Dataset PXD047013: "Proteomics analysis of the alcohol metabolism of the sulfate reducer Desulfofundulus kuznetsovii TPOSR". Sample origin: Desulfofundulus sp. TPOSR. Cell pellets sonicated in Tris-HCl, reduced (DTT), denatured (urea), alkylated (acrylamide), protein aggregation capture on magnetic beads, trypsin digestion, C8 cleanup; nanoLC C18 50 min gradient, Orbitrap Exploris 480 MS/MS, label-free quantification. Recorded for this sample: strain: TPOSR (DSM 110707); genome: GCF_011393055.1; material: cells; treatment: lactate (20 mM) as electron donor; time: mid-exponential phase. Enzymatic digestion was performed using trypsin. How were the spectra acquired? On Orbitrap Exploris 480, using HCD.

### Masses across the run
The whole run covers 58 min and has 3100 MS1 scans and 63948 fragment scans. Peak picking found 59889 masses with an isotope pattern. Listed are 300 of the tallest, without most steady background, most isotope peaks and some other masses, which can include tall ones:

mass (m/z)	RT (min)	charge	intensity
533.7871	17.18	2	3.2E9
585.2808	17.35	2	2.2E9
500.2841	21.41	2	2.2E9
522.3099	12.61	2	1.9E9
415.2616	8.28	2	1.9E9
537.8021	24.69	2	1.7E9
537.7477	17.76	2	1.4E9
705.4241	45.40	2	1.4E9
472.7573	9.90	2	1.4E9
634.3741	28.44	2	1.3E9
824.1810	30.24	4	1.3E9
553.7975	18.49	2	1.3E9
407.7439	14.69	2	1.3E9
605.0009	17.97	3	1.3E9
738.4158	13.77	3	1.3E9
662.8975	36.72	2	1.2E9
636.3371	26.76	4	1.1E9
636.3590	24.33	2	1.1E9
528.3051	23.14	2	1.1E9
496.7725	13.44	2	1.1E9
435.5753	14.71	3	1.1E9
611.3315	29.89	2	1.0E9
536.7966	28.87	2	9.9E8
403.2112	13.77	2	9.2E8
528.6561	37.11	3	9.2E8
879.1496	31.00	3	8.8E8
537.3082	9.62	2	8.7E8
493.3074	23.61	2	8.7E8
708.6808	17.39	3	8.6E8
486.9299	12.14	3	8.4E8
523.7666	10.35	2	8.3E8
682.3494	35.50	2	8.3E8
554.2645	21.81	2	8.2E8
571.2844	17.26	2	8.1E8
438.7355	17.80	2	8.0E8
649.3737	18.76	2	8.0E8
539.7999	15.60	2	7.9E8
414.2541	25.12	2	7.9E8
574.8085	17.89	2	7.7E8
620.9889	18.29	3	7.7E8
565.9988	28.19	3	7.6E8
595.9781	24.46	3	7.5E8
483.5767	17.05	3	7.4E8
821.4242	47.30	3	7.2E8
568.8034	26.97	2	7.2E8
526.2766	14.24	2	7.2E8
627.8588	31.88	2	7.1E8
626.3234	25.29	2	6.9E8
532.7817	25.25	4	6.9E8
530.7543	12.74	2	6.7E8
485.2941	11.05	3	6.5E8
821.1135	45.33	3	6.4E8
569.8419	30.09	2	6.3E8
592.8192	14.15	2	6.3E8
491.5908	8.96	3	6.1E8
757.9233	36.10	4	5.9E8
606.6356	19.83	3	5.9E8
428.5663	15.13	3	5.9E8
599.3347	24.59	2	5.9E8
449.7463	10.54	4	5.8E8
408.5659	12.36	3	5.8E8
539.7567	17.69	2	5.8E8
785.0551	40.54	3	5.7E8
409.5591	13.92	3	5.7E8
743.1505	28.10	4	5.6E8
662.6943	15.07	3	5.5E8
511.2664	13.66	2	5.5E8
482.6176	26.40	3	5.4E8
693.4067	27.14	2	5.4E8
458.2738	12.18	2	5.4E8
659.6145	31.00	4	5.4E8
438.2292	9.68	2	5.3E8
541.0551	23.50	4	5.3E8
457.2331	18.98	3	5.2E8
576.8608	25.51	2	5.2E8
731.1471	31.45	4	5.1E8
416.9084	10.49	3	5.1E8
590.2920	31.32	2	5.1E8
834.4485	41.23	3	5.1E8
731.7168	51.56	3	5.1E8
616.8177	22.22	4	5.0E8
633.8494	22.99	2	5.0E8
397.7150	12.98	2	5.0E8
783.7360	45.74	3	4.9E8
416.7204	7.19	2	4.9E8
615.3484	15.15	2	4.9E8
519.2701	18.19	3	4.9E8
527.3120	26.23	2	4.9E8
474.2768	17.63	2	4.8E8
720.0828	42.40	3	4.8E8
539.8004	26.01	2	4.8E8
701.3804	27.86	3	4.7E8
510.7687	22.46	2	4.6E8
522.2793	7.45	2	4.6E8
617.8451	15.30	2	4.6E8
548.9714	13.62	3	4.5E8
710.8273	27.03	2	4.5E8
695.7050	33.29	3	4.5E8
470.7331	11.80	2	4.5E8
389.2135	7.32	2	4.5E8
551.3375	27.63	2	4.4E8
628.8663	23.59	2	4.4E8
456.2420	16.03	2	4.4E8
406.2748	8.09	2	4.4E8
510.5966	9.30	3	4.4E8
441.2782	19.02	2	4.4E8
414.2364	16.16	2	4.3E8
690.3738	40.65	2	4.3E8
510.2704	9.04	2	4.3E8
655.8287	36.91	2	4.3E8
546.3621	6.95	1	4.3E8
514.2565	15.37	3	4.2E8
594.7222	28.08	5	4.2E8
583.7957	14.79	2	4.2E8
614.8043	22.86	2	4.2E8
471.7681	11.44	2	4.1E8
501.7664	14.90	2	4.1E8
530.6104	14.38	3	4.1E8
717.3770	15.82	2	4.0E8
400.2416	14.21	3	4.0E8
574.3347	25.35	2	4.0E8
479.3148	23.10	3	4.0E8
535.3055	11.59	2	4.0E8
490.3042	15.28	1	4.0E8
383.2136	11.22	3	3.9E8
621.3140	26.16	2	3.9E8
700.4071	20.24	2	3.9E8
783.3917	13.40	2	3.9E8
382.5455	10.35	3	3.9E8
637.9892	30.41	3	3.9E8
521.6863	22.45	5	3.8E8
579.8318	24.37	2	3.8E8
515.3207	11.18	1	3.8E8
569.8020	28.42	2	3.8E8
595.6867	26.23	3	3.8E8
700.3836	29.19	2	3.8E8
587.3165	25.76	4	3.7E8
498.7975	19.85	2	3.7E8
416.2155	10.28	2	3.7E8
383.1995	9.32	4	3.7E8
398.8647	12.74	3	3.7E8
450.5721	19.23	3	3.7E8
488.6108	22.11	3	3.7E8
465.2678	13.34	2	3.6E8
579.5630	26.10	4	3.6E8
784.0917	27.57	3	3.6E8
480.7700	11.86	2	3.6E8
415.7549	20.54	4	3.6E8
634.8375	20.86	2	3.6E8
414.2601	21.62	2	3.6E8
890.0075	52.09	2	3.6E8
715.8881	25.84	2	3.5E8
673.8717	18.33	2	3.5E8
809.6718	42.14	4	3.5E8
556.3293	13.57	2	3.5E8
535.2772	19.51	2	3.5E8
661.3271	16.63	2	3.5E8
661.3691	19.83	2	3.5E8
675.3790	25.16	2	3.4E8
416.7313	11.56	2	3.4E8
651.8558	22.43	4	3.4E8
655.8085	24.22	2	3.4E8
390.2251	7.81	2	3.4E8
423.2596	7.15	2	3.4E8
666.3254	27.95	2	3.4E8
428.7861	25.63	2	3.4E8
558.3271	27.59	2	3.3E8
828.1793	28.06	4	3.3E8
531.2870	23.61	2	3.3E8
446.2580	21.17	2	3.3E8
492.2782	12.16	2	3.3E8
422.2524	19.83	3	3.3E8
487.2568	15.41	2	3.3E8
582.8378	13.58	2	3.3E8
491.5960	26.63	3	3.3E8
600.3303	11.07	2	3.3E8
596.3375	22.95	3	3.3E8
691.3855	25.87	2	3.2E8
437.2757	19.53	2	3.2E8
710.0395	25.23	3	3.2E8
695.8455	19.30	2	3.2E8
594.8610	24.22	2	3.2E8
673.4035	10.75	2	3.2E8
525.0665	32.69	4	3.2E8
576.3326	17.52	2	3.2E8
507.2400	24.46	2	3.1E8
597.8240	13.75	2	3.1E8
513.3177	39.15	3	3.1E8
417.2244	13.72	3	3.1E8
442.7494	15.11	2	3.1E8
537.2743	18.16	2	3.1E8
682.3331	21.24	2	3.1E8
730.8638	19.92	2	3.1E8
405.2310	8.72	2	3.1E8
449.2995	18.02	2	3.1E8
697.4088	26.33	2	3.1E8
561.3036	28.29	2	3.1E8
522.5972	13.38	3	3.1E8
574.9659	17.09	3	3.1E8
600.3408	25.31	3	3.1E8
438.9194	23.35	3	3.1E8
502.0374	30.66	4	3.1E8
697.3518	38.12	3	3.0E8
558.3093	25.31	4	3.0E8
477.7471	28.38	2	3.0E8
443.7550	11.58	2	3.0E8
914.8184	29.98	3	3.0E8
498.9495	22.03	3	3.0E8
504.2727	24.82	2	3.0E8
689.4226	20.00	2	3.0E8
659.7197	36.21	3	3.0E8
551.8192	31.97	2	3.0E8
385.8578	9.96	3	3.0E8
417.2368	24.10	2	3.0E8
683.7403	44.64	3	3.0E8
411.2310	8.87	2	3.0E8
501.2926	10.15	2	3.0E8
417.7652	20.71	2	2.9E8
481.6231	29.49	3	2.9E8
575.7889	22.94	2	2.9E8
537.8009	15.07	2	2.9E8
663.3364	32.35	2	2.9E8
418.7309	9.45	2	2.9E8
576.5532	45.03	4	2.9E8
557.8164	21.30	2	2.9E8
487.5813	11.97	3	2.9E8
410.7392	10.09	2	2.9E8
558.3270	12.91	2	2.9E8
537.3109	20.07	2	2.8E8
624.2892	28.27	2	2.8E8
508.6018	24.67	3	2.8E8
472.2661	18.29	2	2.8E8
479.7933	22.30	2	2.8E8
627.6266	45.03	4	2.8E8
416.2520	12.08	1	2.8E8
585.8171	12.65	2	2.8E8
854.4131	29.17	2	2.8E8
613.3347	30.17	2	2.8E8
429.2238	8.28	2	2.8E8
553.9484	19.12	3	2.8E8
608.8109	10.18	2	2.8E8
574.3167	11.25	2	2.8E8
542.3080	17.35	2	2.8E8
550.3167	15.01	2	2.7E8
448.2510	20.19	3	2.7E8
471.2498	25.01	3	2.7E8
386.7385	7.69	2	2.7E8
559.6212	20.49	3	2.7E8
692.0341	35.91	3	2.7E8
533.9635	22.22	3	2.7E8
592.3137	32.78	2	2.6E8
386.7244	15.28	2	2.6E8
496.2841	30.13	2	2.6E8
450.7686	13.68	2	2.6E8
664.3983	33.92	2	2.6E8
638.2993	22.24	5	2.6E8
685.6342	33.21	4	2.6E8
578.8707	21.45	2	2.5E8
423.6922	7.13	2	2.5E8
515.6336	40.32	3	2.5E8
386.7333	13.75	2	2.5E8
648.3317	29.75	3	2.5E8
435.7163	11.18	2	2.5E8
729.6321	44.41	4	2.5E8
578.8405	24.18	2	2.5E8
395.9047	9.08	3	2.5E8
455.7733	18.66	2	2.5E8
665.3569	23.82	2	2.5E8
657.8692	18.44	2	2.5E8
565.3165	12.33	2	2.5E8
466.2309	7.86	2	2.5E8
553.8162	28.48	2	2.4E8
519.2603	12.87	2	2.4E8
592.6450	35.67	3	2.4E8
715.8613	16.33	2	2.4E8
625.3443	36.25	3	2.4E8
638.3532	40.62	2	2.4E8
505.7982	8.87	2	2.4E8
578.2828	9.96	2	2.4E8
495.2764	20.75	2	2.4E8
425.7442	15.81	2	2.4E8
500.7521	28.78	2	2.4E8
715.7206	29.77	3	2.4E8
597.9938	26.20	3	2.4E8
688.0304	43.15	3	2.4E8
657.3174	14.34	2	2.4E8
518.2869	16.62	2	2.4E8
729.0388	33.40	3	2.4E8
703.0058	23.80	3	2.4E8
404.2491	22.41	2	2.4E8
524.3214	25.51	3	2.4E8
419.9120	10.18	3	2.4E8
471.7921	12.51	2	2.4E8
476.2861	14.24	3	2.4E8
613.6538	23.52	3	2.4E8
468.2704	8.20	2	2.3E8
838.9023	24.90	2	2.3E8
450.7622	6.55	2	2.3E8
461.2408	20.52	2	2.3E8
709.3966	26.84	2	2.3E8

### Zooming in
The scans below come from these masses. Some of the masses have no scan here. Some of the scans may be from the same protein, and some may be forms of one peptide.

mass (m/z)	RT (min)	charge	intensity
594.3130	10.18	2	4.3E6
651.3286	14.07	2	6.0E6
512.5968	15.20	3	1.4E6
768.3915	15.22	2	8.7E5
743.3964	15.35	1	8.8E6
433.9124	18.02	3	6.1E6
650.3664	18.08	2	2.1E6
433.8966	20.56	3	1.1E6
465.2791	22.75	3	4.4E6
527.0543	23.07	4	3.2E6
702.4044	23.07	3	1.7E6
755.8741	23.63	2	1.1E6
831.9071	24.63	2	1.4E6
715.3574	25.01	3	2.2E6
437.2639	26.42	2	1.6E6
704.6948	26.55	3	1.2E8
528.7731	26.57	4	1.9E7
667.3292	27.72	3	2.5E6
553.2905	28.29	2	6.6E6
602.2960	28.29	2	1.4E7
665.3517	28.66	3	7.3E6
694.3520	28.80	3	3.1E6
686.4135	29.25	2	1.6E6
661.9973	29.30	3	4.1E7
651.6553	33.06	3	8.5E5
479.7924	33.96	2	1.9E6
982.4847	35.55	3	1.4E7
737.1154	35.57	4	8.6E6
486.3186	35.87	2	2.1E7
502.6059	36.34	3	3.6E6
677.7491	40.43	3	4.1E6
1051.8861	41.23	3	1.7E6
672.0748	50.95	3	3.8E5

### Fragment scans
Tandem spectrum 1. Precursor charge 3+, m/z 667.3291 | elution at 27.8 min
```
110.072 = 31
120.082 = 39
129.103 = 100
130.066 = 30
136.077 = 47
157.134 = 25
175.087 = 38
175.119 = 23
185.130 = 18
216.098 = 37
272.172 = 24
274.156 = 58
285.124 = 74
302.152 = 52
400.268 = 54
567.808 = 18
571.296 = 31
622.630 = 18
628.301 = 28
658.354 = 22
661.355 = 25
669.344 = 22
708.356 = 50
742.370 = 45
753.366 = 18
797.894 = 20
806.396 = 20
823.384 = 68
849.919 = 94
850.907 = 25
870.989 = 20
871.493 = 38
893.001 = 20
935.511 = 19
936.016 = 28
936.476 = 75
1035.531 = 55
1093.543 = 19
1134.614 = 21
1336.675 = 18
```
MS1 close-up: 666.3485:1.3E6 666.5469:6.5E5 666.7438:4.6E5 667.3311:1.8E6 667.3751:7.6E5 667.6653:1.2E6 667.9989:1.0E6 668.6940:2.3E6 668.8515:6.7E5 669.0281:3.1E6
Likeliest peptide: VW[Oxidation]SQFSDVVIDHANNPR - likely
From: Nitrogen fixation protein NifU (SAMN02745219_02249, A0A1M6I8N6, Desulfofundulus thermosubterraneus), if the peptide is right
Labelled peaks: y15++ (849.919); y8+ (936.476); y7+ (823.384); a2+ (274.156); y9+ (1035.531); b2+ (302.152); y6+ (708.356); y13++ (742.370); Imm-F (120.082); int. SQ (216.098); Imm-H (110.072); y5+ (571.296); y2+ (272.172); y1+ (175.119); y10+ (1134.614); y14-NH3++ (797.894); y14++ (806.396); y10++ (567.808); y12+ (1336.675)

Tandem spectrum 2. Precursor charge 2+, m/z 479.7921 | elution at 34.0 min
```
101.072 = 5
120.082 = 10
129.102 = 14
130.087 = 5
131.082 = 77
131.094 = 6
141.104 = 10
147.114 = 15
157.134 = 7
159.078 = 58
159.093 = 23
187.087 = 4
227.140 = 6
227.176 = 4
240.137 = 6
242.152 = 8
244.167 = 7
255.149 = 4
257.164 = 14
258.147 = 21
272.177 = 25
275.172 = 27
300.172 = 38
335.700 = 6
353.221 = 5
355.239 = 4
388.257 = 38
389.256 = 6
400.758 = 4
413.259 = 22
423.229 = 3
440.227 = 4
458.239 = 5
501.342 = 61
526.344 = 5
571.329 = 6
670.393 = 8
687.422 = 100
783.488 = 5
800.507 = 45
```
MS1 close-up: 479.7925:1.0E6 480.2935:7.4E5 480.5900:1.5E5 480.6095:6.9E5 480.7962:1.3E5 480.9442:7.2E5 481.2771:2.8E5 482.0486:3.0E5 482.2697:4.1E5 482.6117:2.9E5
Likeliest peptide: SALWLLQK - near certain
From: DNA polymerase I (polA, A0A1M6FAG6, Desulfofundulus thermosubterraneus)
Labelled peaks: y5+ (687.422); a2+ (131.082); y4+ (501.342); b2+ (159.078); y6+ (800.507); y3+ (388.257); int. LW (300.172); y2+ (275.172); int. LW-CO (272.177); Imm-W (159.093); int. LWL (413.259); y2-NH3+ (258.147); y1+ (147.114); y2-H2O+ (257.164); y1-H2O+ (129.102); int. LQ (242.152); y5-NH3+ (670.393); a3+ (244.167); y5-NH3++ (335.700); b5+ (571.329); y1-NH3+ (130.087); int. LWLL (526.344); Imm-Q (101.072); y6-NH3+ (783.488); b4+ (458.239); int. LL (227.176); b4-H2O+ (440.227); y6++ (400.758)

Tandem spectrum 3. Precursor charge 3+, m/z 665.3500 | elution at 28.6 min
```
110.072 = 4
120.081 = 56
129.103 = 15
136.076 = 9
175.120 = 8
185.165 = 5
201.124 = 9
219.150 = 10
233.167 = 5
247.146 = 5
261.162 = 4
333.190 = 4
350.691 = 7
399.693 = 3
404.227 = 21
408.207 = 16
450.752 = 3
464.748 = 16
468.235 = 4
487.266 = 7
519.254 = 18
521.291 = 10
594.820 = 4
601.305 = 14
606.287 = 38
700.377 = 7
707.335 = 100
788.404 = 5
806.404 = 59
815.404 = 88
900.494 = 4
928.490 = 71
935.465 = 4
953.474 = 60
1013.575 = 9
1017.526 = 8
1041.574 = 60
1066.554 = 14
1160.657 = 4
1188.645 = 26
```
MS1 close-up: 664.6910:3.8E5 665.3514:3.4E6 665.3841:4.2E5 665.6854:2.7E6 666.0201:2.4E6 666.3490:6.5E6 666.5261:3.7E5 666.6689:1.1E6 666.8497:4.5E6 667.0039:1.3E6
Likeliest peptide: RTTQNVDILFVTSDASAR - near certain
From: CO dehydrogenase maturation factor (SAMN02745219_00978, A0A1M6DN92, Desulfofundulus thermosubterraneus)
Labelled peaks: y7+ (707.335); b7+ (815.404); b8+ (928.490); b9+ (1041.574); y9+ (953.474); y8+ (806.404); Imm-F (120.081); y6+ (606.287); b10+ (1188.645); y4+ (404.227); y5+ (519.254); b8++ (464.748); b7++ (408.207); b5+ (601.305); y10+ (1066.554); b9++ (521.291); int. FV-CO (219.150); int. VT (201.124); a9+ (1013.575); y1+ (175.120); b6+ (700.377); b6++ (350.691); b4+ (487.266); int. FV (247.146); int. LF-CO (233.167); y9-H2O+ (935.465); int. LF (261.162); y9-H2O++ (468.235); y3+ (333.190); a8+ (900.494); b10++ (594.820); b7-NH3++ (399.693)

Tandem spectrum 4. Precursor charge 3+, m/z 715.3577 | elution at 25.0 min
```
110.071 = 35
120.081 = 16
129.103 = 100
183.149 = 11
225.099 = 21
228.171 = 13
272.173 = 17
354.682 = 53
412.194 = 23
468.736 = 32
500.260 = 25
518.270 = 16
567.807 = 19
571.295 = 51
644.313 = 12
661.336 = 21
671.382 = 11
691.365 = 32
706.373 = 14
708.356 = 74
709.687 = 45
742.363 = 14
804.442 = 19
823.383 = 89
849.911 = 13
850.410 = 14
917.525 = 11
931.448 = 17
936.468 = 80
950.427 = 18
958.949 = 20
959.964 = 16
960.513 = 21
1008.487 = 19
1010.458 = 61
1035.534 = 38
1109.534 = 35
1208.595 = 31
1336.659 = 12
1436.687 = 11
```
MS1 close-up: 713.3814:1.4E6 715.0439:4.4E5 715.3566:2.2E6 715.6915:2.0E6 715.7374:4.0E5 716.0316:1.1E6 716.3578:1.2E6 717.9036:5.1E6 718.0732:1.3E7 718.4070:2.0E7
Likeliest peptide: KVW[Dioxidation]SQFSDVVIDHANNPR - very likely
From: Nitrogen fixation protein NifU (SAMN02745219_02249, A0A1M6I8N6, Desulfofundulus thermosubterraneus)
Labelled peaks: y7+ (823.383); y8+ (936.468); y6+ (708.356); b8+ (1010.458); y6++ (354.682); y5+ (571.295); prec-NH3+++ (709.687); y9+ (1035.534); b9+ (1109.534); Imm-H (110.071); y8++ (468.736); b10+ (1208.595); y4+ (500.260); y7++ (412.194); b5+ (661.336); y16++ (958.949); y10++ (567.807); y17++ (1008.487); y16-NH3++ (950.427); y2+ (272.173); Imm-F (120.081); y9++ (518.270); y15++ M+1 (850.410); y13++ (742.363); b2+ (228.171); y15++ (849.911); y12+ (1336.659); b5-NH3+ (644.313); b12+ (1436.687)

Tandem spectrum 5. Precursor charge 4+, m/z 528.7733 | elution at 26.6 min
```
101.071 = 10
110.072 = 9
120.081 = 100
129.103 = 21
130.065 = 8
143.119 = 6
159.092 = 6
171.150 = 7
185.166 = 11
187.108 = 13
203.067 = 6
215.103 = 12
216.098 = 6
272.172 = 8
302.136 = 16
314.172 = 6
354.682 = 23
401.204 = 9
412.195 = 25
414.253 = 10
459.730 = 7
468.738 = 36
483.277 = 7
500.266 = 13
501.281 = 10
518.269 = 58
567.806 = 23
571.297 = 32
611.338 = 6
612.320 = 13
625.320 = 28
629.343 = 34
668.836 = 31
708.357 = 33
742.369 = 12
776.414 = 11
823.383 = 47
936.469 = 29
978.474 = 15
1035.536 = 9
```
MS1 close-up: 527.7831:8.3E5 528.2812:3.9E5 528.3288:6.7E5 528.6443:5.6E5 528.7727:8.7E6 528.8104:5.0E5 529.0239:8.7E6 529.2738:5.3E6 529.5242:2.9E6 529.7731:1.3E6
Compared with scan 4, this peptide measures about 31.99 Da lighter. The peaks in common include that scan's y7+, y7++, y8+, y8++, y9+, y9++, y10++ and y13++. Moved by the same mass: that scan's b5+ to 629.343, b8+ to 978.474.
Likeliest peptide: KVWSQFSDVVIDHANNPR - near certain
From: Nitrogen fixation protein NifU (SAMN02745219_02249, A0A1M6I8N6, Desulfofundulus thermosubterraneus)
Labelled peaks: Imm-F (120.081); y9++ (518.269); y7+ (823.383); y8++ (468.738); b5+ (629.343); y6+ (708.357); y5+ (571.297); y12++ (668.836); y8+ (936.469); y11++ (625.320); y7++ (412.195); y10++ (567.806); y6++ (354.682); int. SDV (302.136); b8+ (978.474); int. DV-CO (187.108); b5-NH3+ (612.320); y13++ (742.369); int. DV (215.103); b6+ (776.414); b4+ (501.281); b3+ (414.253); Imm-Q (101.071); y9+ (1035.536); int. SDVV (401.204); Imm-H (110.072); y2+ (272.172); b4-H2O+ (483.277); y8-H2O++ (459.730); int. SD (203.067); int. DVV (314.172); int. SQ (216.098); Imm-W (159.092); b5-H2O+ (611.338)

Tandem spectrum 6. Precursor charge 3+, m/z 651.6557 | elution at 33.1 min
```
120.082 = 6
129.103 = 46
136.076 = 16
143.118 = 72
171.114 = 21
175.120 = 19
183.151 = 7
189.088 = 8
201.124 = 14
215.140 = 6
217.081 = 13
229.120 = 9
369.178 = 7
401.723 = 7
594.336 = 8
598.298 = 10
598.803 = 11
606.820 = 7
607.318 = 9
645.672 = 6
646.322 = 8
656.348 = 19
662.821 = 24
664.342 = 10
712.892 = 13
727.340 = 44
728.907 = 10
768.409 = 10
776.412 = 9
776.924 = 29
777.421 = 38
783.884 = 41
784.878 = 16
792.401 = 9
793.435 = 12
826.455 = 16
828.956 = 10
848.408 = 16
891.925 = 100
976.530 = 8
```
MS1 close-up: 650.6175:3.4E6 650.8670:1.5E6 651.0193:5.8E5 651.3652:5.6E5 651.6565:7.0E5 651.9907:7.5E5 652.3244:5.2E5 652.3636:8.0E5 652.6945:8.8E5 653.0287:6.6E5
Likeliest peptide: GISELEEYTEGRVWER - near certain
From: DNA polymerase I (polA, A0A1M6FAG6, Desulfofundulus thermosubterraneus)
Labelled peaks: y14++ (891.925); a2+ (143.118); y11++ (727.340); y12++ (783.884); y10++ (662.821); b2+ (171.114); y1+ (175.120); y13++ (848.408); Imm-Y (136.076); int. IS (201.124); int. SE (217.081); y9++ M+1 (598.803); y9++ (598.298); int. SE-CO (189.088); b4-H2O+ (369.178); y6++ (401.723)

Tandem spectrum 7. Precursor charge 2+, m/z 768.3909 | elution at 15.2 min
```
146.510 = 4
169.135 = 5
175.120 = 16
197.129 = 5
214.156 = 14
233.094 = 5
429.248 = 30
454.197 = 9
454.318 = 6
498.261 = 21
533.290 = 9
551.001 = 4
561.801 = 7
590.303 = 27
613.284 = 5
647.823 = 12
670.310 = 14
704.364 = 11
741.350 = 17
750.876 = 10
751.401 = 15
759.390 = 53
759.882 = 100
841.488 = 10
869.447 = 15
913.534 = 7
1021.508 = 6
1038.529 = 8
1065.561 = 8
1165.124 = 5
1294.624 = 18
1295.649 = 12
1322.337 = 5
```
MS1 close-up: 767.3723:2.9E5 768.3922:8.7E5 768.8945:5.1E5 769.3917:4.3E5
Likeliest peptide: QIDGGPVKAGDWHR - near certain
From: HepT-like domain-containing protein (SAMN02745219_02782, A0A1M6K3R2, Desulfofundulus thermosubterraneus)
Labelled peaks: prec-NH3++ (759.882); prec-H2O++ (759.390); y11++ (590.303); y3+ (498.261); y12+ (1294.624); y6+ (741.350); y1+ (175.120); y7+ (869.447); a2+ (214.156); y5+ (670.310); y12++ (647.823); y13++ (704.364); b5-NH3+ (454.197); y9++ (533.290); b11+ (1038.529); y9+ (1065.561); y10++ (561.801); b11-NH3+ (1021.508); int. PV-CO (169.135); int. PV (197.129); y4+ (613.284)

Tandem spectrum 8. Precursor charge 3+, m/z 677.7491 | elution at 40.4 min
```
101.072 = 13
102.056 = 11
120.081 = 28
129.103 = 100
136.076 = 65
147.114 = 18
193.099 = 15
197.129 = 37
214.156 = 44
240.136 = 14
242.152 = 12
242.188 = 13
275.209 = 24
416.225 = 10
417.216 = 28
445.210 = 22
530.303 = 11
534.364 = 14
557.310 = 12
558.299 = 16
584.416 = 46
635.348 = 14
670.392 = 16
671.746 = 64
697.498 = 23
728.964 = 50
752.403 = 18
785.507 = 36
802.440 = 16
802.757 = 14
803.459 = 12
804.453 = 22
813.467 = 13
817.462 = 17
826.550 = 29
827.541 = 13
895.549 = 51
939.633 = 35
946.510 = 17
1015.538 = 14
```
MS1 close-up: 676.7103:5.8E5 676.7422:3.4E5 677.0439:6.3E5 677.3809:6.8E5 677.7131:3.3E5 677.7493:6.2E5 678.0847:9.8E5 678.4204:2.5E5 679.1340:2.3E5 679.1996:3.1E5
Likeliest peptide: QLGYILFEKLELPVIKK - near certain
From: DNA polymerase I (polA, A0A1M6FAG6, Desulfofundulus thermosubterraneus)
Labelled peaks: y1-H2O+ (129.103); Imm-Y (136.076); prec-H2O+++ (671.746); y15++ (895.549); y12++ (728.964); y5+ (584.416); a2+ (214.156); int. PV (197.129); y13++ (785.507); y8+ (939.633); y7+ (826.550); Imm-F (120.081); y2+ (275.209); y6+ (697.498); b4-NH3+ (445.210); y1+ (147.114); b8-H2O+ (946.510); b7-H2O+ (817.462); b5-NH3+ (558.299); b6-H2O+ (670.392); y9++ (534.364); int. KL (242.188); a1+ (101.072); b14-H2O++ (813.467); b5-H2O+ (557.310); b2+ (242.152); Imm-E (102.056)

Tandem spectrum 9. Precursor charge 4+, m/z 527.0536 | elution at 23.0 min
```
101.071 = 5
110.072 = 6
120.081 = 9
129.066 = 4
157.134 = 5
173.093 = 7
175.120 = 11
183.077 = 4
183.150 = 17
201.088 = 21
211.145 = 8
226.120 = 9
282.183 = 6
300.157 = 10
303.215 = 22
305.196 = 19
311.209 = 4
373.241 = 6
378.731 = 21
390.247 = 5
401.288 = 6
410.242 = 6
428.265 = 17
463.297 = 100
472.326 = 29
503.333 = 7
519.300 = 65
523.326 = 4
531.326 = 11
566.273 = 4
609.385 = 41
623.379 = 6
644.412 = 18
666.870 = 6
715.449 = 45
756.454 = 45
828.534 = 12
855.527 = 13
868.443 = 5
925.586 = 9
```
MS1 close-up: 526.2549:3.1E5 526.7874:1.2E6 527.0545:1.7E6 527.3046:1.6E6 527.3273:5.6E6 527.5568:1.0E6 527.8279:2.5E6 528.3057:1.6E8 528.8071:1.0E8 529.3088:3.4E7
Likeliest peptide: FRDKILPYQEQALLSKR - very likely
From: DNA polymerase I (polA, A0A1M6FAG6, Desulfofundulus thermosubterraneus)
Labelled peaks: y2+ (303.215); y1+ (175.120); Imm-F (120.081); y4+ (503.333); y11++ (666.870); Imm-Q (101.071); y3+ (390.247)

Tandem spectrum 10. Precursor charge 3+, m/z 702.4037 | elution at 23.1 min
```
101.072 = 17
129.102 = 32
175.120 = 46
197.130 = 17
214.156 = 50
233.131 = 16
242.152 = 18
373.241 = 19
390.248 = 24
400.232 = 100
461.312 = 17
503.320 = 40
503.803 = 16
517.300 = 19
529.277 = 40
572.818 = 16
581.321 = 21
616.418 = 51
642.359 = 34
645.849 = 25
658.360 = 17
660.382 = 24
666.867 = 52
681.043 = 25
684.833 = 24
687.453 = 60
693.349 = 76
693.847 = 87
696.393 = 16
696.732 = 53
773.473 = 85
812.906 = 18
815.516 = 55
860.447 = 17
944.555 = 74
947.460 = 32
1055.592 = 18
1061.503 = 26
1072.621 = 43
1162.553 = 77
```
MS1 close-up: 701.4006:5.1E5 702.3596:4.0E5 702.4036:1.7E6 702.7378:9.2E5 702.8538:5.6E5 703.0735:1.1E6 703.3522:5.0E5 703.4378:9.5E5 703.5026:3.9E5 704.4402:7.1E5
Same neutral mass as scan 9, at another charge and at about the same time. Recurring here: that scan's y1+, y3+ and y11++.
Likeliest peptide: FRDKILPYQEQALLSKR - near certain
From: DNA polymerase I (polA, A0A1M6FAG6, Desulfofundulus thermosubterraneus)
Labelled peaks: int. RDK (400.232); b6+ (773.473); y8+ (944.555); y6+ (687.453); y7+ (815.516); prec-NH3+++ (696.732); y11++ (666.867); y5+ (616.418); y1+ (175.120); y9+ (1072.621); b10++ (645.849); b5+ (660.382); y3+ (390.248); b9++ (581.321); b8++ (517.300); y9-NH3+ (1055.592); Imm-Q (101.072); y11-NH3++ (658.360); b9-NH3++ (572.818); prec-H2O+++ (696.393)

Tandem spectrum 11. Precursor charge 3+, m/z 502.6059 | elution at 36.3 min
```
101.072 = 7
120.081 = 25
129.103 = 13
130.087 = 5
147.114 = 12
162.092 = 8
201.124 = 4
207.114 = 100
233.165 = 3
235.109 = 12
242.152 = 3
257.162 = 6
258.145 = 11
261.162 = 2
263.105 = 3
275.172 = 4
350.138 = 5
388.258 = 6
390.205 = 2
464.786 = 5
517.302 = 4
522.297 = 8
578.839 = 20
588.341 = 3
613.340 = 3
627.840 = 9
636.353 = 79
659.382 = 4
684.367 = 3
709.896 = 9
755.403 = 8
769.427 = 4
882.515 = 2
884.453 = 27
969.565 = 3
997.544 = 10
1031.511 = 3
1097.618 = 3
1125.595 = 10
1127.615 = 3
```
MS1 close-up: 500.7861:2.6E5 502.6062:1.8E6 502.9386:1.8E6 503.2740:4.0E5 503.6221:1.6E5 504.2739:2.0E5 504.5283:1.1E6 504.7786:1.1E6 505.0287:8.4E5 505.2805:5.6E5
Likeliest peptide: no peptide assigned

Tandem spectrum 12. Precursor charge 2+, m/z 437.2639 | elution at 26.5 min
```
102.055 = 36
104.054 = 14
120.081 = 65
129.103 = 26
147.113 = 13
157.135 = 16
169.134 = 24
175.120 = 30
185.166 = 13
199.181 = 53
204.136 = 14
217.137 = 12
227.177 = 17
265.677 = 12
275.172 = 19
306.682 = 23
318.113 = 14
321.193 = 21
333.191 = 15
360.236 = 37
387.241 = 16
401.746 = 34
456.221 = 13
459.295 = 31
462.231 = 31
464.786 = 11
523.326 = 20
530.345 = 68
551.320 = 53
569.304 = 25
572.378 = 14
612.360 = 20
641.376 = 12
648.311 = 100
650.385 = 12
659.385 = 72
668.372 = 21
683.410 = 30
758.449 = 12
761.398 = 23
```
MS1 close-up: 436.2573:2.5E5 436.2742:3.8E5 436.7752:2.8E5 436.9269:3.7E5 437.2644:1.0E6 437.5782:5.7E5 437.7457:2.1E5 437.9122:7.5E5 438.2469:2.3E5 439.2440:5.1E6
Likeliest peptide: TIDRLAGK - likely
Labelled peaks: y6+ (659.385); y1-H2O+ (129.103); y6-H2O++ (321.193); y3+ (275.172); y2+ (204.136); y1+ (147.113); y6-H2O+ (641.376)

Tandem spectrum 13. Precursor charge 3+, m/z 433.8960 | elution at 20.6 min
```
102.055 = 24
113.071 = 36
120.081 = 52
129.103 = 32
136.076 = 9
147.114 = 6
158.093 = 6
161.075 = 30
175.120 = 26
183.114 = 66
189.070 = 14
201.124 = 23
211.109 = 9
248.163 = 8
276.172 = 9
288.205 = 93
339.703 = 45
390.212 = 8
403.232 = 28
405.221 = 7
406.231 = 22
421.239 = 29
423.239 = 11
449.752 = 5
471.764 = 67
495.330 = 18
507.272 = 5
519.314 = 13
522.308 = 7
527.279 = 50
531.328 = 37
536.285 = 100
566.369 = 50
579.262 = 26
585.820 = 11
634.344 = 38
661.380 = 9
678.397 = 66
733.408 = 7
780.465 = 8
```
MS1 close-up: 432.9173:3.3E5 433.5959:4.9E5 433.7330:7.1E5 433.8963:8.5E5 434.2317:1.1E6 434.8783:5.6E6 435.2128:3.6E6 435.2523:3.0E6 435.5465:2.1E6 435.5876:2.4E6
Likeliest peptide: EVETYRVTFR - near certain
From: DNA polymerase I (polA, A0A1M6FAG6, Desulfofundulus thermosubterraneus)
Labelled peaks: y8++ (536.285); y7++ (471.764); Imm-F (120.081); y8-H2O++ (527.279); y5++ (339.703); y6++ (421.239); y1+ (175.120); a1+ (102.055); a2+ (201.124); y9++ (585.820); y3+ (423.239); y5-NH3+ (661.380); b2-H2O+ (211.109); Imm-Y (136.076); y3-H2O+ (405.221); y4+ (522.308); y1-NH3+ (158.093)
Probably mixed in: KPVGLAVDLGTTK (3+), giving y1+ (147.114); y2+ (248.163); y4+ (406.231); b5+ (495.330); y5+ (519.314); b6+ (566.369); y6+ (634.344); y7+ (733.408); b8+ (780.465)

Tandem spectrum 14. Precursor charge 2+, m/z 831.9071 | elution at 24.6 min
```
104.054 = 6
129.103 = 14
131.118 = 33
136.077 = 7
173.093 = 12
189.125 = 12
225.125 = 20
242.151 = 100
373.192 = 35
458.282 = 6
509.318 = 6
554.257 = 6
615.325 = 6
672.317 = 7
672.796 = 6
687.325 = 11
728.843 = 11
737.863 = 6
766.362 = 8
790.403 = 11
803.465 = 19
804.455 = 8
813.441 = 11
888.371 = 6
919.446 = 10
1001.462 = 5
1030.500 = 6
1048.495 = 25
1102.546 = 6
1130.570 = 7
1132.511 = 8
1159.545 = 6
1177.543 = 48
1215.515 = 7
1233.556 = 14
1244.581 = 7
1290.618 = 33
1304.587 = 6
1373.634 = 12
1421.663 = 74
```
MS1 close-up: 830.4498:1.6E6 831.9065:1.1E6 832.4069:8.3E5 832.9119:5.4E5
Likeliest peptide: LQMLEEERTNETAV - near certain
From: SEC-C motif-containing protein (SAMN02745219_03519, A0A1M6MT38, Desulfofundulus thermosubterraneus)
Labelled peaks: b2+ (242.151); y12+ (1421.663); y10+ (1177.543); b3+ (373.192); y11+ (1290.618); y9+ (1048.495); b2-NH3+ (225.125); int. TA (173.093); y2+ (189.125); b11+ (1373.634); b12-H2O++ (728.843); b11++ (687.325); y7+ (790.403); y8+ (919.446); y13-H2O++ (766.362); b10+ (1244.581); b9+ (1130.570); y10-H2O+ (1159.545); y9-H2O+ (1030.500); b5+ (615.325); Imm-M (104.054)

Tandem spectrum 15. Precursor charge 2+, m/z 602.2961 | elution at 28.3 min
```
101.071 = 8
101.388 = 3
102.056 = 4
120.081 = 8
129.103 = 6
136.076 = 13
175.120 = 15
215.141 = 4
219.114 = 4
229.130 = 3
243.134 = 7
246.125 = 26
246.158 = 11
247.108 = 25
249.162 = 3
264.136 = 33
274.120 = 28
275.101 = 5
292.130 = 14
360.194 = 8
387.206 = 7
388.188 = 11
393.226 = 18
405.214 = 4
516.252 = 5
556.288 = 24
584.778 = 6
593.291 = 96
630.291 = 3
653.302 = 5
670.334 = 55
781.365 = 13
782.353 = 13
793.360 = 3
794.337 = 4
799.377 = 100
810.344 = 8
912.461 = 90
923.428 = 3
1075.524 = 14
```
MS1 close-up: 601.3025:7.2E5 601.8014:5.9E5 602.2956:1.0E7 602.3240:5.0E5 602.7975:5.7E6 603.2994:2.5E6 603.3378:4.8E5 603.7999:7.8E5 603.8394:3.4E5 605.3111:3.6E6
Likeliest peptide: QYIENYFAR - near certain
From: DNA polymerase I (polA, A0A1M6FAG6, Desulfofundulus thermosubterraneus)
Labelled peaks: y6+ (799.377); prec-H2O++ (593.291); y7+ (912.461); y5+ (670.334); a2+ (264.136); b2-H2O+ (274.120); y4+ (556.288); y3+ (393.226); y1+ (175.120); b2+ (292.130); y8+ (1075.524); y6-NH3+ (782.353); y6-H2O+ (781.365); Imm-Y (136.076); b3-NH3+ (388.188); y2+ (246.158); a1+ (101.071); Imm-F (120.081); b3-H2O+ (387.206); int. IE (243.134); y5-NH3+ (653.302); b4-H2O+ (516.252); b2-NH3+ (275.101); int. IE-CO (215.141); b3+ (405.214); b6-NH3+ (794.337); Imm-E (102.056); int. FA (219.114); b5-H2O+ (630.291); b6-H2O+ (793.360); y2-NH3+ (229.130)

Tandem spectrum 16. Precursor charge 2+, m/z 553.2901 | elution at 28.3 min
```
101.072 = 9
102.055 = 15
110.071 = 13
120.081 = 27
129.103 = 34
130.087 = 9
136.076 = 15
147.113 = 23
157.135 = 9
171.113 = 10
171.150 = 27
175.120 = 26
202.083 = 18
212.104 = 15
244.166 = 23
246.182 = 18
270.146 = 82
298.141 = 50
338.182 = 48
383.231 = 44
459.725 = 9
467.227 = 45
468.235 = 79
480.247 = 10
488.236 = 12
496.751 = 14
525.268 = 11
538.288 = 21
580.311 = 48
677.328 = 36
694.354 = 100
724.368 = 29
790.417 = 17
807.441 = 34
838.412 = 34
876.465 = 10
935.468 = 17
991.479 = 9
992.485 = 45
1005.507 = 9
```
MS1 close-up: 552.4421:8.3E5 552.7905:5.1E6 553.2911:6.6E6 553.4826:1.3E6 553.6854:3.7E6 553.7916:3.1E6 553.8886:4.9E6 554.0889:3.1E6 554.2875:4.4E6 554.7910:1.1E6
Likeliest peptide: LGPNWYEVK - near certain
From: DNA polymerase I (polA, A0A1M6FAG6, Desulfofundulus thermosubterraneus)
Labelled peaks: y7++ (468.235); y8+ (992.485); y6+ (838.412); y1-H2O+ (129.103); y5+ (724.368); y1+ (147.113); y4+ (538.288); y2+ (246.182); y7+ (935.468); Imm-Y (136.076); Imm-E (102.055); y8++ (496.751); y8-NH3++ (488.236); b2+ (171.113); y1-NH3+ (130.087); y7-NH3++ (459.725)

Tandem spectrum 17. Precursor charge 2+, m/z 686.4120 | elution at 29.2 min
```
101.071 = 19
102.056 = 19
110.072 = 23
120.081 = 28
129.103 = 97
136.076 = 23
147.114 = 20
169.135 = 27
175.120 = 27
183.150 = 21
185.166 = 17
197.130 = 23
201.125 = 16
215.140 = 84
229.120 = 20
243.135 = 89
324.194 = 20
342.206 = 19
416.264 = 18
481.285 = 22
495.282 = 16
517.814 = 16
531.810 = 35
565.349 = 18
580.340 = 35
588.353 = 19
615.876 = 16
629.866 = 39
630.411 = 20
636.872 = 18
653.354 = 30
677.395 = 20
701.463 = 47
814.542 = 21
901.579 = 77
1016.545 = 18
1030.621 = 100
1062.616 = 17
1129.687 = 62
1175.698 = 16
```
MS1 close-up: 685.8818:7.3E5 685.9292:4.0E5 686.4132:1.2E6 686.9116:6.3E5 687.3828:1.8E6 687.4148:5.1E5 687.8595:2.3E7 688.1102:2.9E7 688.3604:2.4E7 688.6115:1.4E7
Likeliest peptide: ELVESLALEIKK - near certain
From: CO dehydrogenase maturation factor (SAMN02745219_00978, A0A1M6DN92, Desulfofundulus thermosubterraneus)
Labelled peaks: y9+ (1030.621); y1-H2O+ (129.103); b2+ (243.135); a2+ (215.140); y8+ (901.579); y10+ (1129.687); y6+ (701.463); b6-H2O+ (653.354); y7+ (814.542); int. VE (229.120); y1+ (147.114); b3-H2O+ (324.194); a1+ (102.056); b3+ (342.206); y10++ (565.349); int. SL (201.125)

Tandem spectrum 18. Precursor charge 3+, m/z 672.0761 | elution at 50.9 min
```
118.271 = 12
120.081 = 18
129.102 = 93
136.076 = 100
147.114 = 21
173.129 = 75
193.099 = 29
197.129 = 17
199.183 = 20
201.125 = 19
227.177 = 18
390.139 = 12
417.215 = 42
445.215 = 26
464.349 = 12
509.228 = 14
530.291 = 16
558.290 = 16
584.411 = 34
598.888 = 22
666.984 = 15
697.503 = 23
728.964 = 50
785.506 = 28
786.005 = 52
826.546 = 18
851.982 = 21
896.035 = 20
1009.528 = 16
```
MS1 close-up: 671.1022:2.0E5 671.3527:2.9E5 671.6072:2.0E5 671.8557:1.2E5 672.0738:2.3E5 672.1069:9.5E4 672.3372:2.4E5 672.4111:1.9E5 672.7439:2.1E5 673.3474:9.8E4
Against scan 8, this peptide measures about 17.02 Da lighter. Recurring here: scan 8's y1+, y5+, y6+, y7+, y12++ and y13++.
Likeliest peptide: [Gln->pyro-Glu]-QLGYILFEKLELPVIKK - very likely
From: DNA polymerase I (polA, A0A1M6FAG6, Desulfofundulus thermosubterraneus)
Labelled peaks: Imm-Y (136.076); y1-H2O+ (129.102); y13++ M+1 (786.005); y12++ (728.964); a4+ (417.215); y5+ (584.411); y13++ (785.506); b4+ (445.215); y6+ (697.503); y10++ (598.888); y1+ (147.114); int. IL-CO (199.183); y7+ (826.546); Imm-F (120.081); int. IL (227.177); a2+ (197.129); b5+ (558.290)

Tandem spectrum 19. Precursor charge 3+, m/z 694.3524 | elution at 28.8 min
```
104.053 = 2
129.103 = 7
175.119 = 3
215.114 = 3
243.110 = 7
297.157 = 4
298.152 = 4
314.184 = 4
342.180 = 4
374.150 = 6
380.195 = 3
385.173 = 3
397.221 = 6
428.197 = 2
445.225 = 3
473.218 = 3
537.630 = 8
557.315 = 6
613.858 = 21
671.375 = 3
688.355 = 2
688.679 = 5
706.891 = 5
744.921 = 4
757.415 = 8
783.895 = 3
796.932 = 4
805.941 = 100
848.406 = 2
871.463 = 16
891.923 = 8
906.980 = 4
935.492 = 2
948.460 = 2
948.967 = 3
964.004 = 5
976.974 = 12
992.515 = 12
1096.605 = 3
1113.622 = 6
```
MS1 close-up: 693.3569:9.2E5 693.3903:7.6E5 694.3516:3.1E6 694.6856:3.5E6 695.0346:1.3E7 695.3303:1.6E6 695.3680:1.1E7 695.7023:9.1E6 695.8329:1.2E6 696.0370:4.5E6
Against scan 6, the neutral mass is about 128.09 Da heavier. The peaks in common include scan 6's y1+, y12++, y13++ and y14++.
Likeliest peptide: KGISELEEYTEGRVWER - very likely
From: DNA polymerase I (polA, A0A1M6FAG6, Desulfofundulus thermosubterraneus)
Labelled peaks: y16++ (976.974); y14++ (891.923); b7+ (757.415); prec-NH3+++ (688.679); y12++ (783.895); y15++ M+1 (948.967); y3-NH3+ (473.218); y1+ (175.119); y13++ (848.406); y15++ (948.460); prec-H2O+++ (688.355)

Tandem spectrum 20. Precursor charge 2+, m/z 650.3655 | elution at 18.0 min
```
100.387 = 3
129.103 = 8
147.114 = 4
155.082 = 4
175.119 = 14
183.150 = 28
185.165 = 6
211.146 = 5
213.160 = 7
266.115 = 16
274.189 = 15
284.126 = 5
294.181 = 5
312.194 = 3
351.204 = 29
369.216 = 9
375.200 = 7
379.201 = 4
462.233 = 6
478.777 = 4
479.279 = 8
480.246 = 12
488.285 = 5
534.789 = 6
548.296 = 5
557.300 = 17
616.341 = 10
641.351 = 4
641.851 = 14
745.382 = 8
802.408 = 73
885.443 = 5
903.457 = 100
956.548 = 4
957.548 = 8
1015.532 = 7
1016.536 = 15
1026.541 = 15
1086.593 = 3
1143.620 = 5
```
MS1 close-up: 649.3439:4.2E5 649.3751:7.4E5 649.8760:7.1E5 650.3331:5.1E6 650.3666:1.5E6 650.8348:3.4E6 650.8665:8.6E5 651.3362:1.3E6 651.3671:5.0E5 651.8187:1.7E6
Likeliest peptide: RKPWSLEEVR - very likely
From: SEC-C motif-containing protein (SAMN02745219_03519, A0A1M6MT38, Desulfofundulus thermosubterraneus)
Labelled peaks: y2+ (274.189); b8+ (1026.541); prec-NH3++ (641.851); y1+ (175.119); y8+ (1015.532); y9+ (1143.620)
Probably mixed in: EGPITGEQIAER (2+), giving b3+ (284.126); y3+ (375.200); y4+ (488.285); y5+ (616.341); y6+ (745.382); y7+ (802.408); y8+ (903.457); y9+ (1016.536)

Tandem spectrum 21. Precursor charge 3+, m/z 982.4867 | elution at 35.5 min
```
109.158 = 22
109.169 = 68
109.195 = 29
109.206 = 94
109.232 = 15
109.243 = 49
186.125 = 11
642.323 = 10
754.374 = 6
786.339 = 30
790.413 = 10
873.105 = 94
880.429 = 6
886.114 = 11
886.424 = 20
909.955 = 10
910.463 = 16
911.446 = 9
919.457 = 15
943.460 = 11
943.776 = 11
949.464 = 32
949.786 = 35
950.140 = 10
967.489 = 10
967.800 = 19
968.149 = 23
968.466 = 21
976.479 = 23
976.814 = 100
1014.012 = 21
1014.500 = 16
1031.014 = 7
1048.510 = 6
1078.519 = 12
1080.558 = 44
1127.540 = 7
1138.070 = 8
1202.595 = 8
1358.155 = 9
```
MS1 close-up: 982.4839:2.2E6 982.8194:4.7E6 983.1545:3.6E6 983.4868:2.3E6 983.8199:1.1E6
Against scan 14, the neutral mass is about 1282.64 Da heavier. The peaks in common include scan 14's y7+, y8+ and y9+.
Likeliest peptide: NVDGREDVLERLQMLEEERTNETAV - very likely
From: SEC-C motif-containing protein (SAMN02745219_03519, A0A1M6MT38, Desulfofundulus thermosubterraneus)
Labelled peaks: prec-NH3+++ (976.814); y22+++ (873.105); y18++ (1080.558); b16++ (949.464); b7+ (786.339); prec-H2O+++ (976.479); b17++ (1014.012); y15++ M+1 (910.463); y8+ (919.457); b18++ (1078.519); a2+ (186.125); y15++ (909.955); y7+ (790.413); b11++ (642.323); y23+++ (911.446); y23-NH3++ (1358.155); y20++ (1202.595); y19++ (1138.070); b10+ (1127.540); y17++ (1031.014); y9+ (1048.510); b13-NH3++ (754.374)

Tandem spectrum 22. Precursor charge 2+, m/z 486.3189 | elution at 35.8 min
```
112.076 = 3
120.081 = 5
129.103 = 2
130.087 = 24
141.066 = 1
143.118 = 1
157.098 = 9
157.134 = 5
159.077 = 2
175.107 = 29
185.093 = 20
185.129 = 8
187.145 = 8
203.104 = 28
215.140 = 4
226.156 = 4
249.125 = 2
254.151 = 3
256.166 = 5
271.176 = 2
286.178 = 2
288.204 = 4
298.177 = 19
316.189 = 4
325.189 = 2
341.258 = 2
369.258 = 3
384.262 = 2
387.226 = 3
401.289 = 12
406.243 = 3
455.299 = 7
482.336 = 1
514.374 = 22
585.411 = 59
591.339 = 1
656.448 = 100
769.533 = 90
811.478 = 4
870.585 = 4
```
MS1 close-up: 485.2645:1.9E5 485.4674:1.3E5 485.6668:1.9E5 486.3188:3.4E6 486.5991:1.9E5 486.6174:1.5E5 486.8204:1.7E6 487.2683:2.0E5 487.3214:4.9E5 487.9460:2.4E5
Likeliest peptide: TTLAALLIR - likely; else TTLAALIIR - long shot
Leucine and isoleucine cannot be told apart here.
From: CO dehydrogenase maturation factor (SAMN02745219_00978, A0A1M6DN92, Desulfofundulus thermosubterraneus)
Labelled peaks for the first candidate: y6+ (656.448); y7+ (769.533); y5+ (585.411); a2+ (175.107); b2+ (203.104); y4+ (514.374); b2-H2O+ (185.093); b3-H2O+ (298.177); y3+ (401.289); int. TL-CO (187.145); int. LA (185.129); int. LA-CO (157.134); int. LAA (256.166); int. TL (215.140); b3+ (316.189); y2+ (288.204); y8+ (870.585); b4+ (387.226); y3-NH3+ (384.262); y2-NH3+ (271.176); int. TLA (286.178)

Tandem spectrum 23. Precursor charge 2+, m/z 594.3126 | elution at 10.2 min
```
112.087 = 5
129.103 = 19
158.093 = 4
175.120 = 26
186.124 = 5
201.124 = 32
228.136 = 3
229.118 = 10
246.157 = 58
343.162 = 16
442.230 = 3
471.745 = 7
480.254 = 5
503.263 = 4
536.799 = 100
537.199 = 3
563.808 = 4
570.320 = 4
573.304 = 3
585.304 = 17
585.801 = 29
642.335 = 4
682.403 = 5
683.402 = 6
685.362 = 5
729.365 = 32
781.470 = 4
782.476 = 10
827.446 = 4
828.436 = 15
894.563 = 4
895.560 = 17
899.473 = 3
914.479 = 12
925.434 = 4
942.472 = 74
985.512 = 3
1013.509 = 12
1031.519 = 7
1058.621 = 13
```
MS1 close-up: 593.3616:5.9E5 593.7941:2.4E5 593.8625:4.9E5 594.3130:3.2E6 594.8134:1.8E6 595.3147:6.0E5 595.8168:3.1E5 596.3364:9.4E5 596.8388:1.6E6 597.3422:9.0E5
Likeliest peptide: DINVSRQEAR - near certain
From: DNA polymerase I (polA, A0A1M6FAG6, Desulfofundulus thermosubterraneus)
Labelled peaks: y9++ (536.799); b8+ (942.472); y2+ (246.157); a2+ (201.124); y6-NH3+ (729.365); prec-NH3++ (585.801); y1+ (175.120); prec-H2O++ (585.304); b3+ (343.162); y7-NH3+ (828.436); b9+ (1013.509); b2+ (229.118); b8++ (471.745); y8++ (480.254); b6+ (685.362); Imm-R-NH3 (112.087); y5-NH3+ (642.335); y4+ (503.263); y1-NH3+ (158.093); y7-H2O+ (827.446); b8-NH3+ (925.434); b4+ (442.230); a9+ (985.512); int. IN (228.136)

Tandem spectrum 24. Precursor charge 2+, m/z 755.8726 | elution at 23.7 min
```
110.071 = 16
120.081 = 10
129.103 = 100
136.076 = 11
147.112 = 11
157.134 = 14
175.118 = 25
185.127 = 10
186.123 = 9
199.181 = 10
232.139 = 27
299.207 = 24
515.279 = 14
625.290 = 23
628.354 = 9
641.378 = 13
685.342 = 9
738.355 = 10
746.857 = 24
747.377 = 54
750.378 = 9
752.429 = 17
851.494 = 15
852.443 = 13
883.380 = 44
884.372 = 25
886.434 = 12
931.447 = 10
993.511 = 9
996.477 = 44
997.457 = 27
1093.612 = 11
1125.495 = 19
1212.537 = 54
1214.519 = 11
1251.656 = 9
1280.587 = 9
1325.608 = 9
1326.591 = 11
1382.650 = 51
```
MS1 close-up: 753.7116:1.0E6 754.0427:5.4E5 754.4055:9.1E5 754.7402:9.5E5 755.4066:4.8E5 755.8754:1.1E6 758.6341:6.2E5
Likeliest peptide: KGISELEEYTEGR - very likely
From: DNA polymerase I (polA, A0A1M6FAG6, Desulfofundulus thermosubterraneus)
Labelled peaks: y10+ (1212.537); y12+ (1382.650); y8+ (996.477); y7+ (883.380); y2+ (232.139); y1+ (175.118); b3+ (299.207); prec-H2O++ (746.857); y5+ (625.290); y9+ (1125.495); b5+ (515.279); b8+ (886.434); Imm-Y (136.076); y11+ (1325.608); b6+ (628.354); b2+ (186.123)

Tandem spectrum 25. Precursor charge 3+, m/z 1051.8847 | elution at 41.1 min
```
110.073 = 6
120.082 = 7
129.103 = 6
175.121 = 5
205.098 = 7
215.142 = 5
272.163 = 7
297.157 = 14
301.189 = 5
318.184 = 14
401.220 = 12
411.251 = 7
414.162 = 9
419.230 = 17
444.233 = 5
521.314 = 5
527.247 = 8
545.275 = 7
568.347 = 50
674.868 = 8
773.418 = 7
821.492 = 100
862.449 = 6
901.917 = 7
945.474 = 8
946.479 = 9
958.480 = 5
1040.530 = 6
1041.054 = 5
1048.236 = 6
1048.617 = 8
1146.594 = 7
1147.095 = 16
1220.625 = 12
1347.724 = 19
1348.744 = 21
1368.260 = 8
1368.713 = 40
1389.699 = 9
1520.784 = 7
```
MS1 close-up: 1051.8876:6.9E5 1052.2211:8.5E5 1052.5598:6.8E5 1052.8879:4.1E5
Likeliest peptide: FGITPAQFPDYKGLVGDPSDNIPGVPGIGPK - very likely
From: DNA polymerase I (polA, A0A1M6FAG6, Desulfofundulus thermosubterraneus)
Labelled peaks: y9+ (821.492); y6+ (568.347); y14+ (1347.724); b4+ (419.230); y23++ M+1 (1147.095); int. PAQ (297.157); b3+ (318.184); b4-H2O+ (401.220); int. PSDN (414.162); y11+ (1048.617); int. PSDNI (527.247); int. GIT (272.163); y9++ (411.251); y23++ (1146.594); Imm-F (120.082); b2+ (205.098); y1-H2O+ (129.103); b8+ (862.449); int. IT (215.142); y3+ (301.189)

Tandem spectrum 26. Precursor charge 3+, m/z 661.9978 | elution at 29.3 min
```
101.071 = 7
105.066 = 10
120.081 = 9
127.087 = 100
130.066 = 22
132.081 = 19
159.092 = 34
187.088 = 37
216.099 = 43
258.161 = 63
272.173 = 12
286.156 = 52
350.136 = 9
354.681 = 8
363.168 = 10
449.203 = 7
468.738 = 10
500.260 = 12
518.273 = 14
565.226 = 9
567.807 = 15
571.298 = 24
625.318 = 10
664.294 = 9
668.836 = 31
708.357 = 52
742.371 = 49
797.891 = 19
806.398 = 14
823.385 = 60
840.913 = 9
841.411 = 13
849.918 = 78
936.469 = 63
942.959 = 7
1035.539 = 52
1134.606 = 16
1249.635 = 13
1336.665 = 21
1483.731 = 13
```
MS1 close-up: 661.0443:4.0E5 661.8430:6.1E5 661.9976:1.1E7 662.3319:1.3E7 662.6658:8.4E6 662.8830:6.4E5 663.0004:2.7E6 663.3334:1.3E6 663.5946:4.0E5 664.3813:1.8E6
Relative to scan 5, the neutral mass is about 128.09 Da lighter. The peaks in common include that scan's y8+, y8++, y9+, y9++, y10++, y11++, y12++ and y13++. Moved by the same mass: that scan's b3+ to 286.156 (b2+ here).
Likeliest peptide: VWSQFSDVVIDHANNPR - near certain
From: Nitrogen fixation protein NifU (SAMN02745219_02249, A0A1M6I8N6, Desulfofundulus thermosubterraneus)
Labelled peaks: y15++ (849.918); y8+ (936.469); a2+ (258.161); y7+ (823.385); y6+ (708.357); y9+ (1035.539); b2+ (286.156); y13++ (742.371); int. SQ (216.099); Imm-W (159.092); y12++ (668.836); y5+ (571.298); y12+ (1336.665); y14-NH3++ (797.891); y10+ (1134.606); y10++ (567.807); y14++ (806.398); y9++ (518.273); y11+ (1249.635); y13+ (1483.731); y15-NH3++ (841.411); y4+ (500.260); y2+ (272.173); int. SQF (363.168); y11++ (625.318); y8++ (468.738); Imm-F (120.081); int. FSD (350.136); y15-H2O++ (840.913); y6++ (354.681); int. FSDV (449.203); y16++ (942.959); Imm-Q (101.071)

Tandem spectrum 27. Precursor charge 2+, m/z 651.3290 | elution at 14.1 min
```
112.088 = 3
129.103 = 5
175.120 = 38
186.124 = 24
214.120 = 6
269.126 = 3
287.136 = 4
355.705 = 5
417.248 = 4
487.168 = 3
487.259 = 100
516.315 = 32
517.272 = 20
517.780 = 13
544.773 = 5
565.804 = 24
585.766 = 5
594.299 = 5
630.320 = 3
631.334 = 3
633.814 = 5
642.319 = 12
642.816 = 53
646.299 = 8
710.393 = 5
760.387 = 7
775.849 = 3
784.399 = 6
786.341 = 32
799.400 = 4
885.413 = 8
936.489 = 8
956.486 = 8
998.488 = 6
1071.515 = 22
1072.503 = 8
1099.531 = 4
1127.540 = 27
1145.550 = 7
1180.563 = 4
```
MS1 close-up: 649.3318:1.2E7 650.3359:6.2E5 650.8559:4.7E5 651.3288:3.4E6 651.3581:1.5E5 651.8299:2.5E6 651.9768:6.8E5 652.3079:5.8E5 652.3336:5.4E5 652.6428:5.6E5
Likeliest peptide: NVDGREDVLER - near certain
From: SEC-C motif-containing protein (SAMN02745219_03519, A0A1M6MT38, Desulfofundulus thermosubterraneus)
Labelled peaks: y8++ (487.259); prec-NH3++ (642.816); y1+ (175.120); b7+ (786.341); y4+ (516.315); b10+ (1127.540); a2+ (186.124); y9-NH3+ (1071.515); prec-H2O++ (642.319); b8+ (885.413); y8-NH3+ (956.486); y6+ (760.387); b9+ (998.488); b2+ (214.120); y9++ (544.773); y2-NH3+ (287.136); y3+ (417.248); Imm-R-NH3 (112.088)

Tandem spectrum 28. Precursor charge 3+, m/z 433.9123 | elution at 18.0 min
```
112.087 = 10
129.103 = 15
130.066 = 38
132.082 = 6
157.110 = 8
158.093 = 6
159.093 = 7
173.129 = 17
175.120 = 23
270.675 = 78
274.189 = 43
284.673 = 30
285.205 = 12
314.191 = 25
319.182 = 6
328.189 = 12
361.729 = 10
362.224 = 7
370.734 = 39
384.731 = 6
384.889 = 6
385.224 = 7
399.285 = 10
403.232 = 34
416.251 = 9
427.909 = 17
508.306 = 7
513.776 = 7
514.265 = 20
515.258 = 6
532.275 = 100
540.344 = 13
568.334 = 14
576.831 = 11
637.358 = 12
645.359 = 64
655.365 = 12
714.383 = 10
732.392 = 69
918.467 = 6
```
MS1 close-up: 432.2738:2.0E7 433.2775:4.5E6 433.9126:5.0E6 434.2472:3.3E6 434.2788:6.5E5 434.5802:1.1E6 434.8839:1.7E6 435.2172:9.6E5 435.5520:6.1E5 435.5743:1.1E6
Likeliest peptide: RKPWSLEEVR - near certain
From: SEC-C motif-containing protein (SAMN02745219_03519, A0A1M6MT38, Desulfofundulus thermosubterraneus)
Labelled peaks: y4+ (532.275); y6+ (732.392); y5+ (645.359); y2+ (274.189); y3+ (403.232); b4++ (284.673); y1+ (175.120); y4-H2O+ (514.265); prec-H2O+++ (427.909); b4+ (568.334); a4+ (540.344); b5-H2O+ (637.358); b5++ (328.189); b2+ (285.205); b5+ (655.365); y6-H2O+ (714.383); Imm-R-NH3 (112.087); y1-H2O+ (157.110); b8++ (513.776); Imm-W (159.093); y3-H2O+ (385.224); y7+ (918.467); b5-H2O++ (319.182); b6++ (384.731); y1-NH3+ (158.093)

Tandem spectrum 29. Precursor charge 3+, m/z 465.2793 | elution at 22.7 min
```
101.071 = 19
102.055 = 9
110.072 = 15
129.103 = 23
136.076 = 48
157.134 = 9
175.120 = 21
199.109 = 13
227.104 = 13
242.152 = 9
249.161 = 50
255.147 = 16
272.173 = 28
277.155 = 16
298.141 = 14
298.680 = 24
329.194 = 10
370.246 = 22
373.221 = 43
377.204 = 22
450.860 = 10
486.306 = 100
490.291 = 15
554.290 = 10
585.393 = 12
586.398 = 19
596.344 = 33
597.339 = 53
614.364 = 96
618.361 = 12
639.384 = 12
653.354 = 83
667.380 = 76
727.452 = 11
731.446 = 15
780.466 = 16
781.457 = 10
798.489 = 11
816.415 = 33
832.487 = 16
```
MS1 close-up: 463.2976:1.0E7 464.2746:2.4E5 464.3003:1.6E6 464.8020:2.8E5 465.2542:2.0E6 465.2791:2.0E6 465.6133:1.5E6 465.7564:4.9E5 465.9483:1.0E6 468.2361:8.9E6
Likeliest peptide: GKALPEALQITPR - near certain
From: Nitrogen fixation protein NifU (SAMN02745219_02249, A0A1M6I8N6, Desulfofundulus thermosubterraneus)
Labelled peaks: y4+ (486.306); y5+ (614.364); b7+ (667.380); y5-NH3+ (597.339); y3+ (373.221); b6+ (596.344); y2+ (272.173); y5-H2O++ (298.680); b4+ (370.246); y1+ (175.120); Imm-Q (101.071); b8+ (780.466); y2-NH3+ (255.147); int. PEA (298.141); int. TP (199.109); int. PE (227.104); a7+ (639.384); y7+ (798.489); y6+ (727.452); y7-NH3+ (781.457); int. LQ (242.152); Imm-E (102.055)
Probably mixed in: LYYLTEK (2+), giving b2+ (277.155); y3+ (377.204); y4+ (490.291); y5+ (653.354); y6+ (816.415)

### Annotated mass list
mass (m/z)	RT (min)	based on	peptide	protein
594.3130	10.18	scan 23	DINVSRQEAR	polA
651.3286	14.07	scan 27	NVDGREDVLER	SEC-C motif-containing protein (A0A1M6MT38)
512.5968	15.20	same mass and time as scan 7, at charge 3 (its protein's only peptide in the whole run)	QIDGGPVKAGDWHR	HepT-like domain-containing protein (A0A1M6K3R2) (rests on one peptide)
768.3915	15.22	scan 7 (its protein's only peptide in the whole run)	QIDGGPVKAGDWHR	HepT-like domain-containing protein (A0A1M6K3R2) (rests on one peptide)
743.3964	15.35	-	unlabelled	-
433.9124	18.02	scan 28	RKPWSLEEVR	SEC-C motif-containing protein (A0A1M6MT38)
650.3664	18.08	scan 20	RKPWSLEEVR	SEC-C motif-containing protein (A0A1M6MT38)
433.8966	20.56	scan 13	EVETYRVTFR	polA
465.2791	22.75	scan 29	GKALPEALQITPR	Nitrogen fixation protein NifU (A0A1M6I8N6)
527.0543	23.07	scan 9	FRDKILPYQEQALLSKR	polA
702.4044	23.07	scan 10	FRDKILPYQEQALLSKR	polA
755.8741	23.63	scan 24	KGISELEEYTEGR	polA
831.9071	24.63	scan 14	LQMLEEERTNETAV	SEC-C motif-containing protein (A0A1M6MT38)
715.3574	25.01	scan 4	KVW[Dioxidation]SQFSDVVIDHANNPR	Nitrogen fixation protein NifU (A0A1M6I8N6)
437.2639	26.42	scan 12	TIDRLAGK (uncertain)	-
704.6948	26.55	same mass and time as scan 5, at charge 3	KVWSQFSDVVIDHANNPR	Nitrogen fixation protein NifU (A0A1M6I8N6)
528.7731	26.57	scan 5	KVWSQFSDVVIDHANNPR	Nitrogen fixation protein NifU (A0A1M6I8N6)
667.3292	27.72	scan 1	VW[Oxidation]SQFSDVVIDHANNPR (uncertain)	Nitrogen fixation protein NifU (A0A1M6I8N6), if the peptide is right
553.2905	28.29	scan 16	LGPNWYEVK	polA
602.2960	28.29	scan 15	QYIENYFAR	polA
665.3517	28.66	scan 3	RTTQNVDILFVTSDASAR	CO dehydrogenase maturation factor (A0A1M6DN92)
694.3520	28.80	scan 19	KGISELEEYTEGRVWER	polA
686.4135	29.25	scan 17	ELVESLALEIKK	CO dehydrogenase maturation factor (A0A1M6DN92)
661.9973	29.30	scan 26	VWSQFSDVVIDHANNPR	Nitrogen fixation protein NifU (A0A1M6I8N6)
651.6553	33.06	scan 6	GISELEEYTEGRVWER	polA
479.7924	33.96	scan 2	SALWLLQK	polA
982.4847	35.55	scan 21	NVDGREDVLERLQMLEEERTNETAV	SEC-C motif-containing protein (A0A1M6MT38)
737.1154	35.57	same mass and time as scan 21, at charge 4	NVDGREDVLERLQMLEEERTNETAV	SEC-C motif-containing protein (A0A1M6MT38)
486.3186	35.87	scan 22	TTLAALLIR (I or L uncertain)	CO dehydrogenase maturation factor (A0A1M6DN92)
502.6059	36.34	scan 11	unlabelled	-
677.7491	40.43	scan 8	QLGYILFEKLELPVIKK	polA
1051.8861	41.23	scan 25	FGITPAQFPDYKGLVGDPSDNIPGVPGIGPK	polA
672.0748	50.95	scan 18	[Gln->pyro-Glu]-QLGYILFEKLELPVIKK	polA

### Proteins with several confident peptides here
- Scans 2, 6, 8, 9, 10, 13, 15, 16, 18, 19, 23, 24 and 25: 11 peptides of DNA polymerase I (polA, A0A1M6FAG6, Desulfofundulus thermosubterraneus). These scans cover residues 153-200, 226-242, 303-312, 402-409, 543-559, 734-752 and 878-886 of its 888 residues.
- Scans 3, 17 and 22: 3 peptides of CO dehydrogenase maturation factor (SAMN02745219_00978, A0A1M6DN92, Desulfofundulus thermosubterraneus). These scans cover residues 16-24, 144-161 and 171-182 of its 252 residues.
- Scans 4, 5, 26 and 29: 3 peptides of Nitrogen fixation protein NifU (SAMN02745219_02249, A0A1M6I8N6, Desulfofundulus thermosubterraneus). These scans cover residues 15-32 and 91-103 of its 155 residues. Scan 1 may belong here too.
- Scans 14, 20, 21, 27 and 28: 4 peptides of SEC-C motif-containing protein (SAMN02745219_03519, A0A1M6MT38, Desulfofundulus thermosubterraneus). These scans cover residues 28-37 and 283-307 of its 307 residues.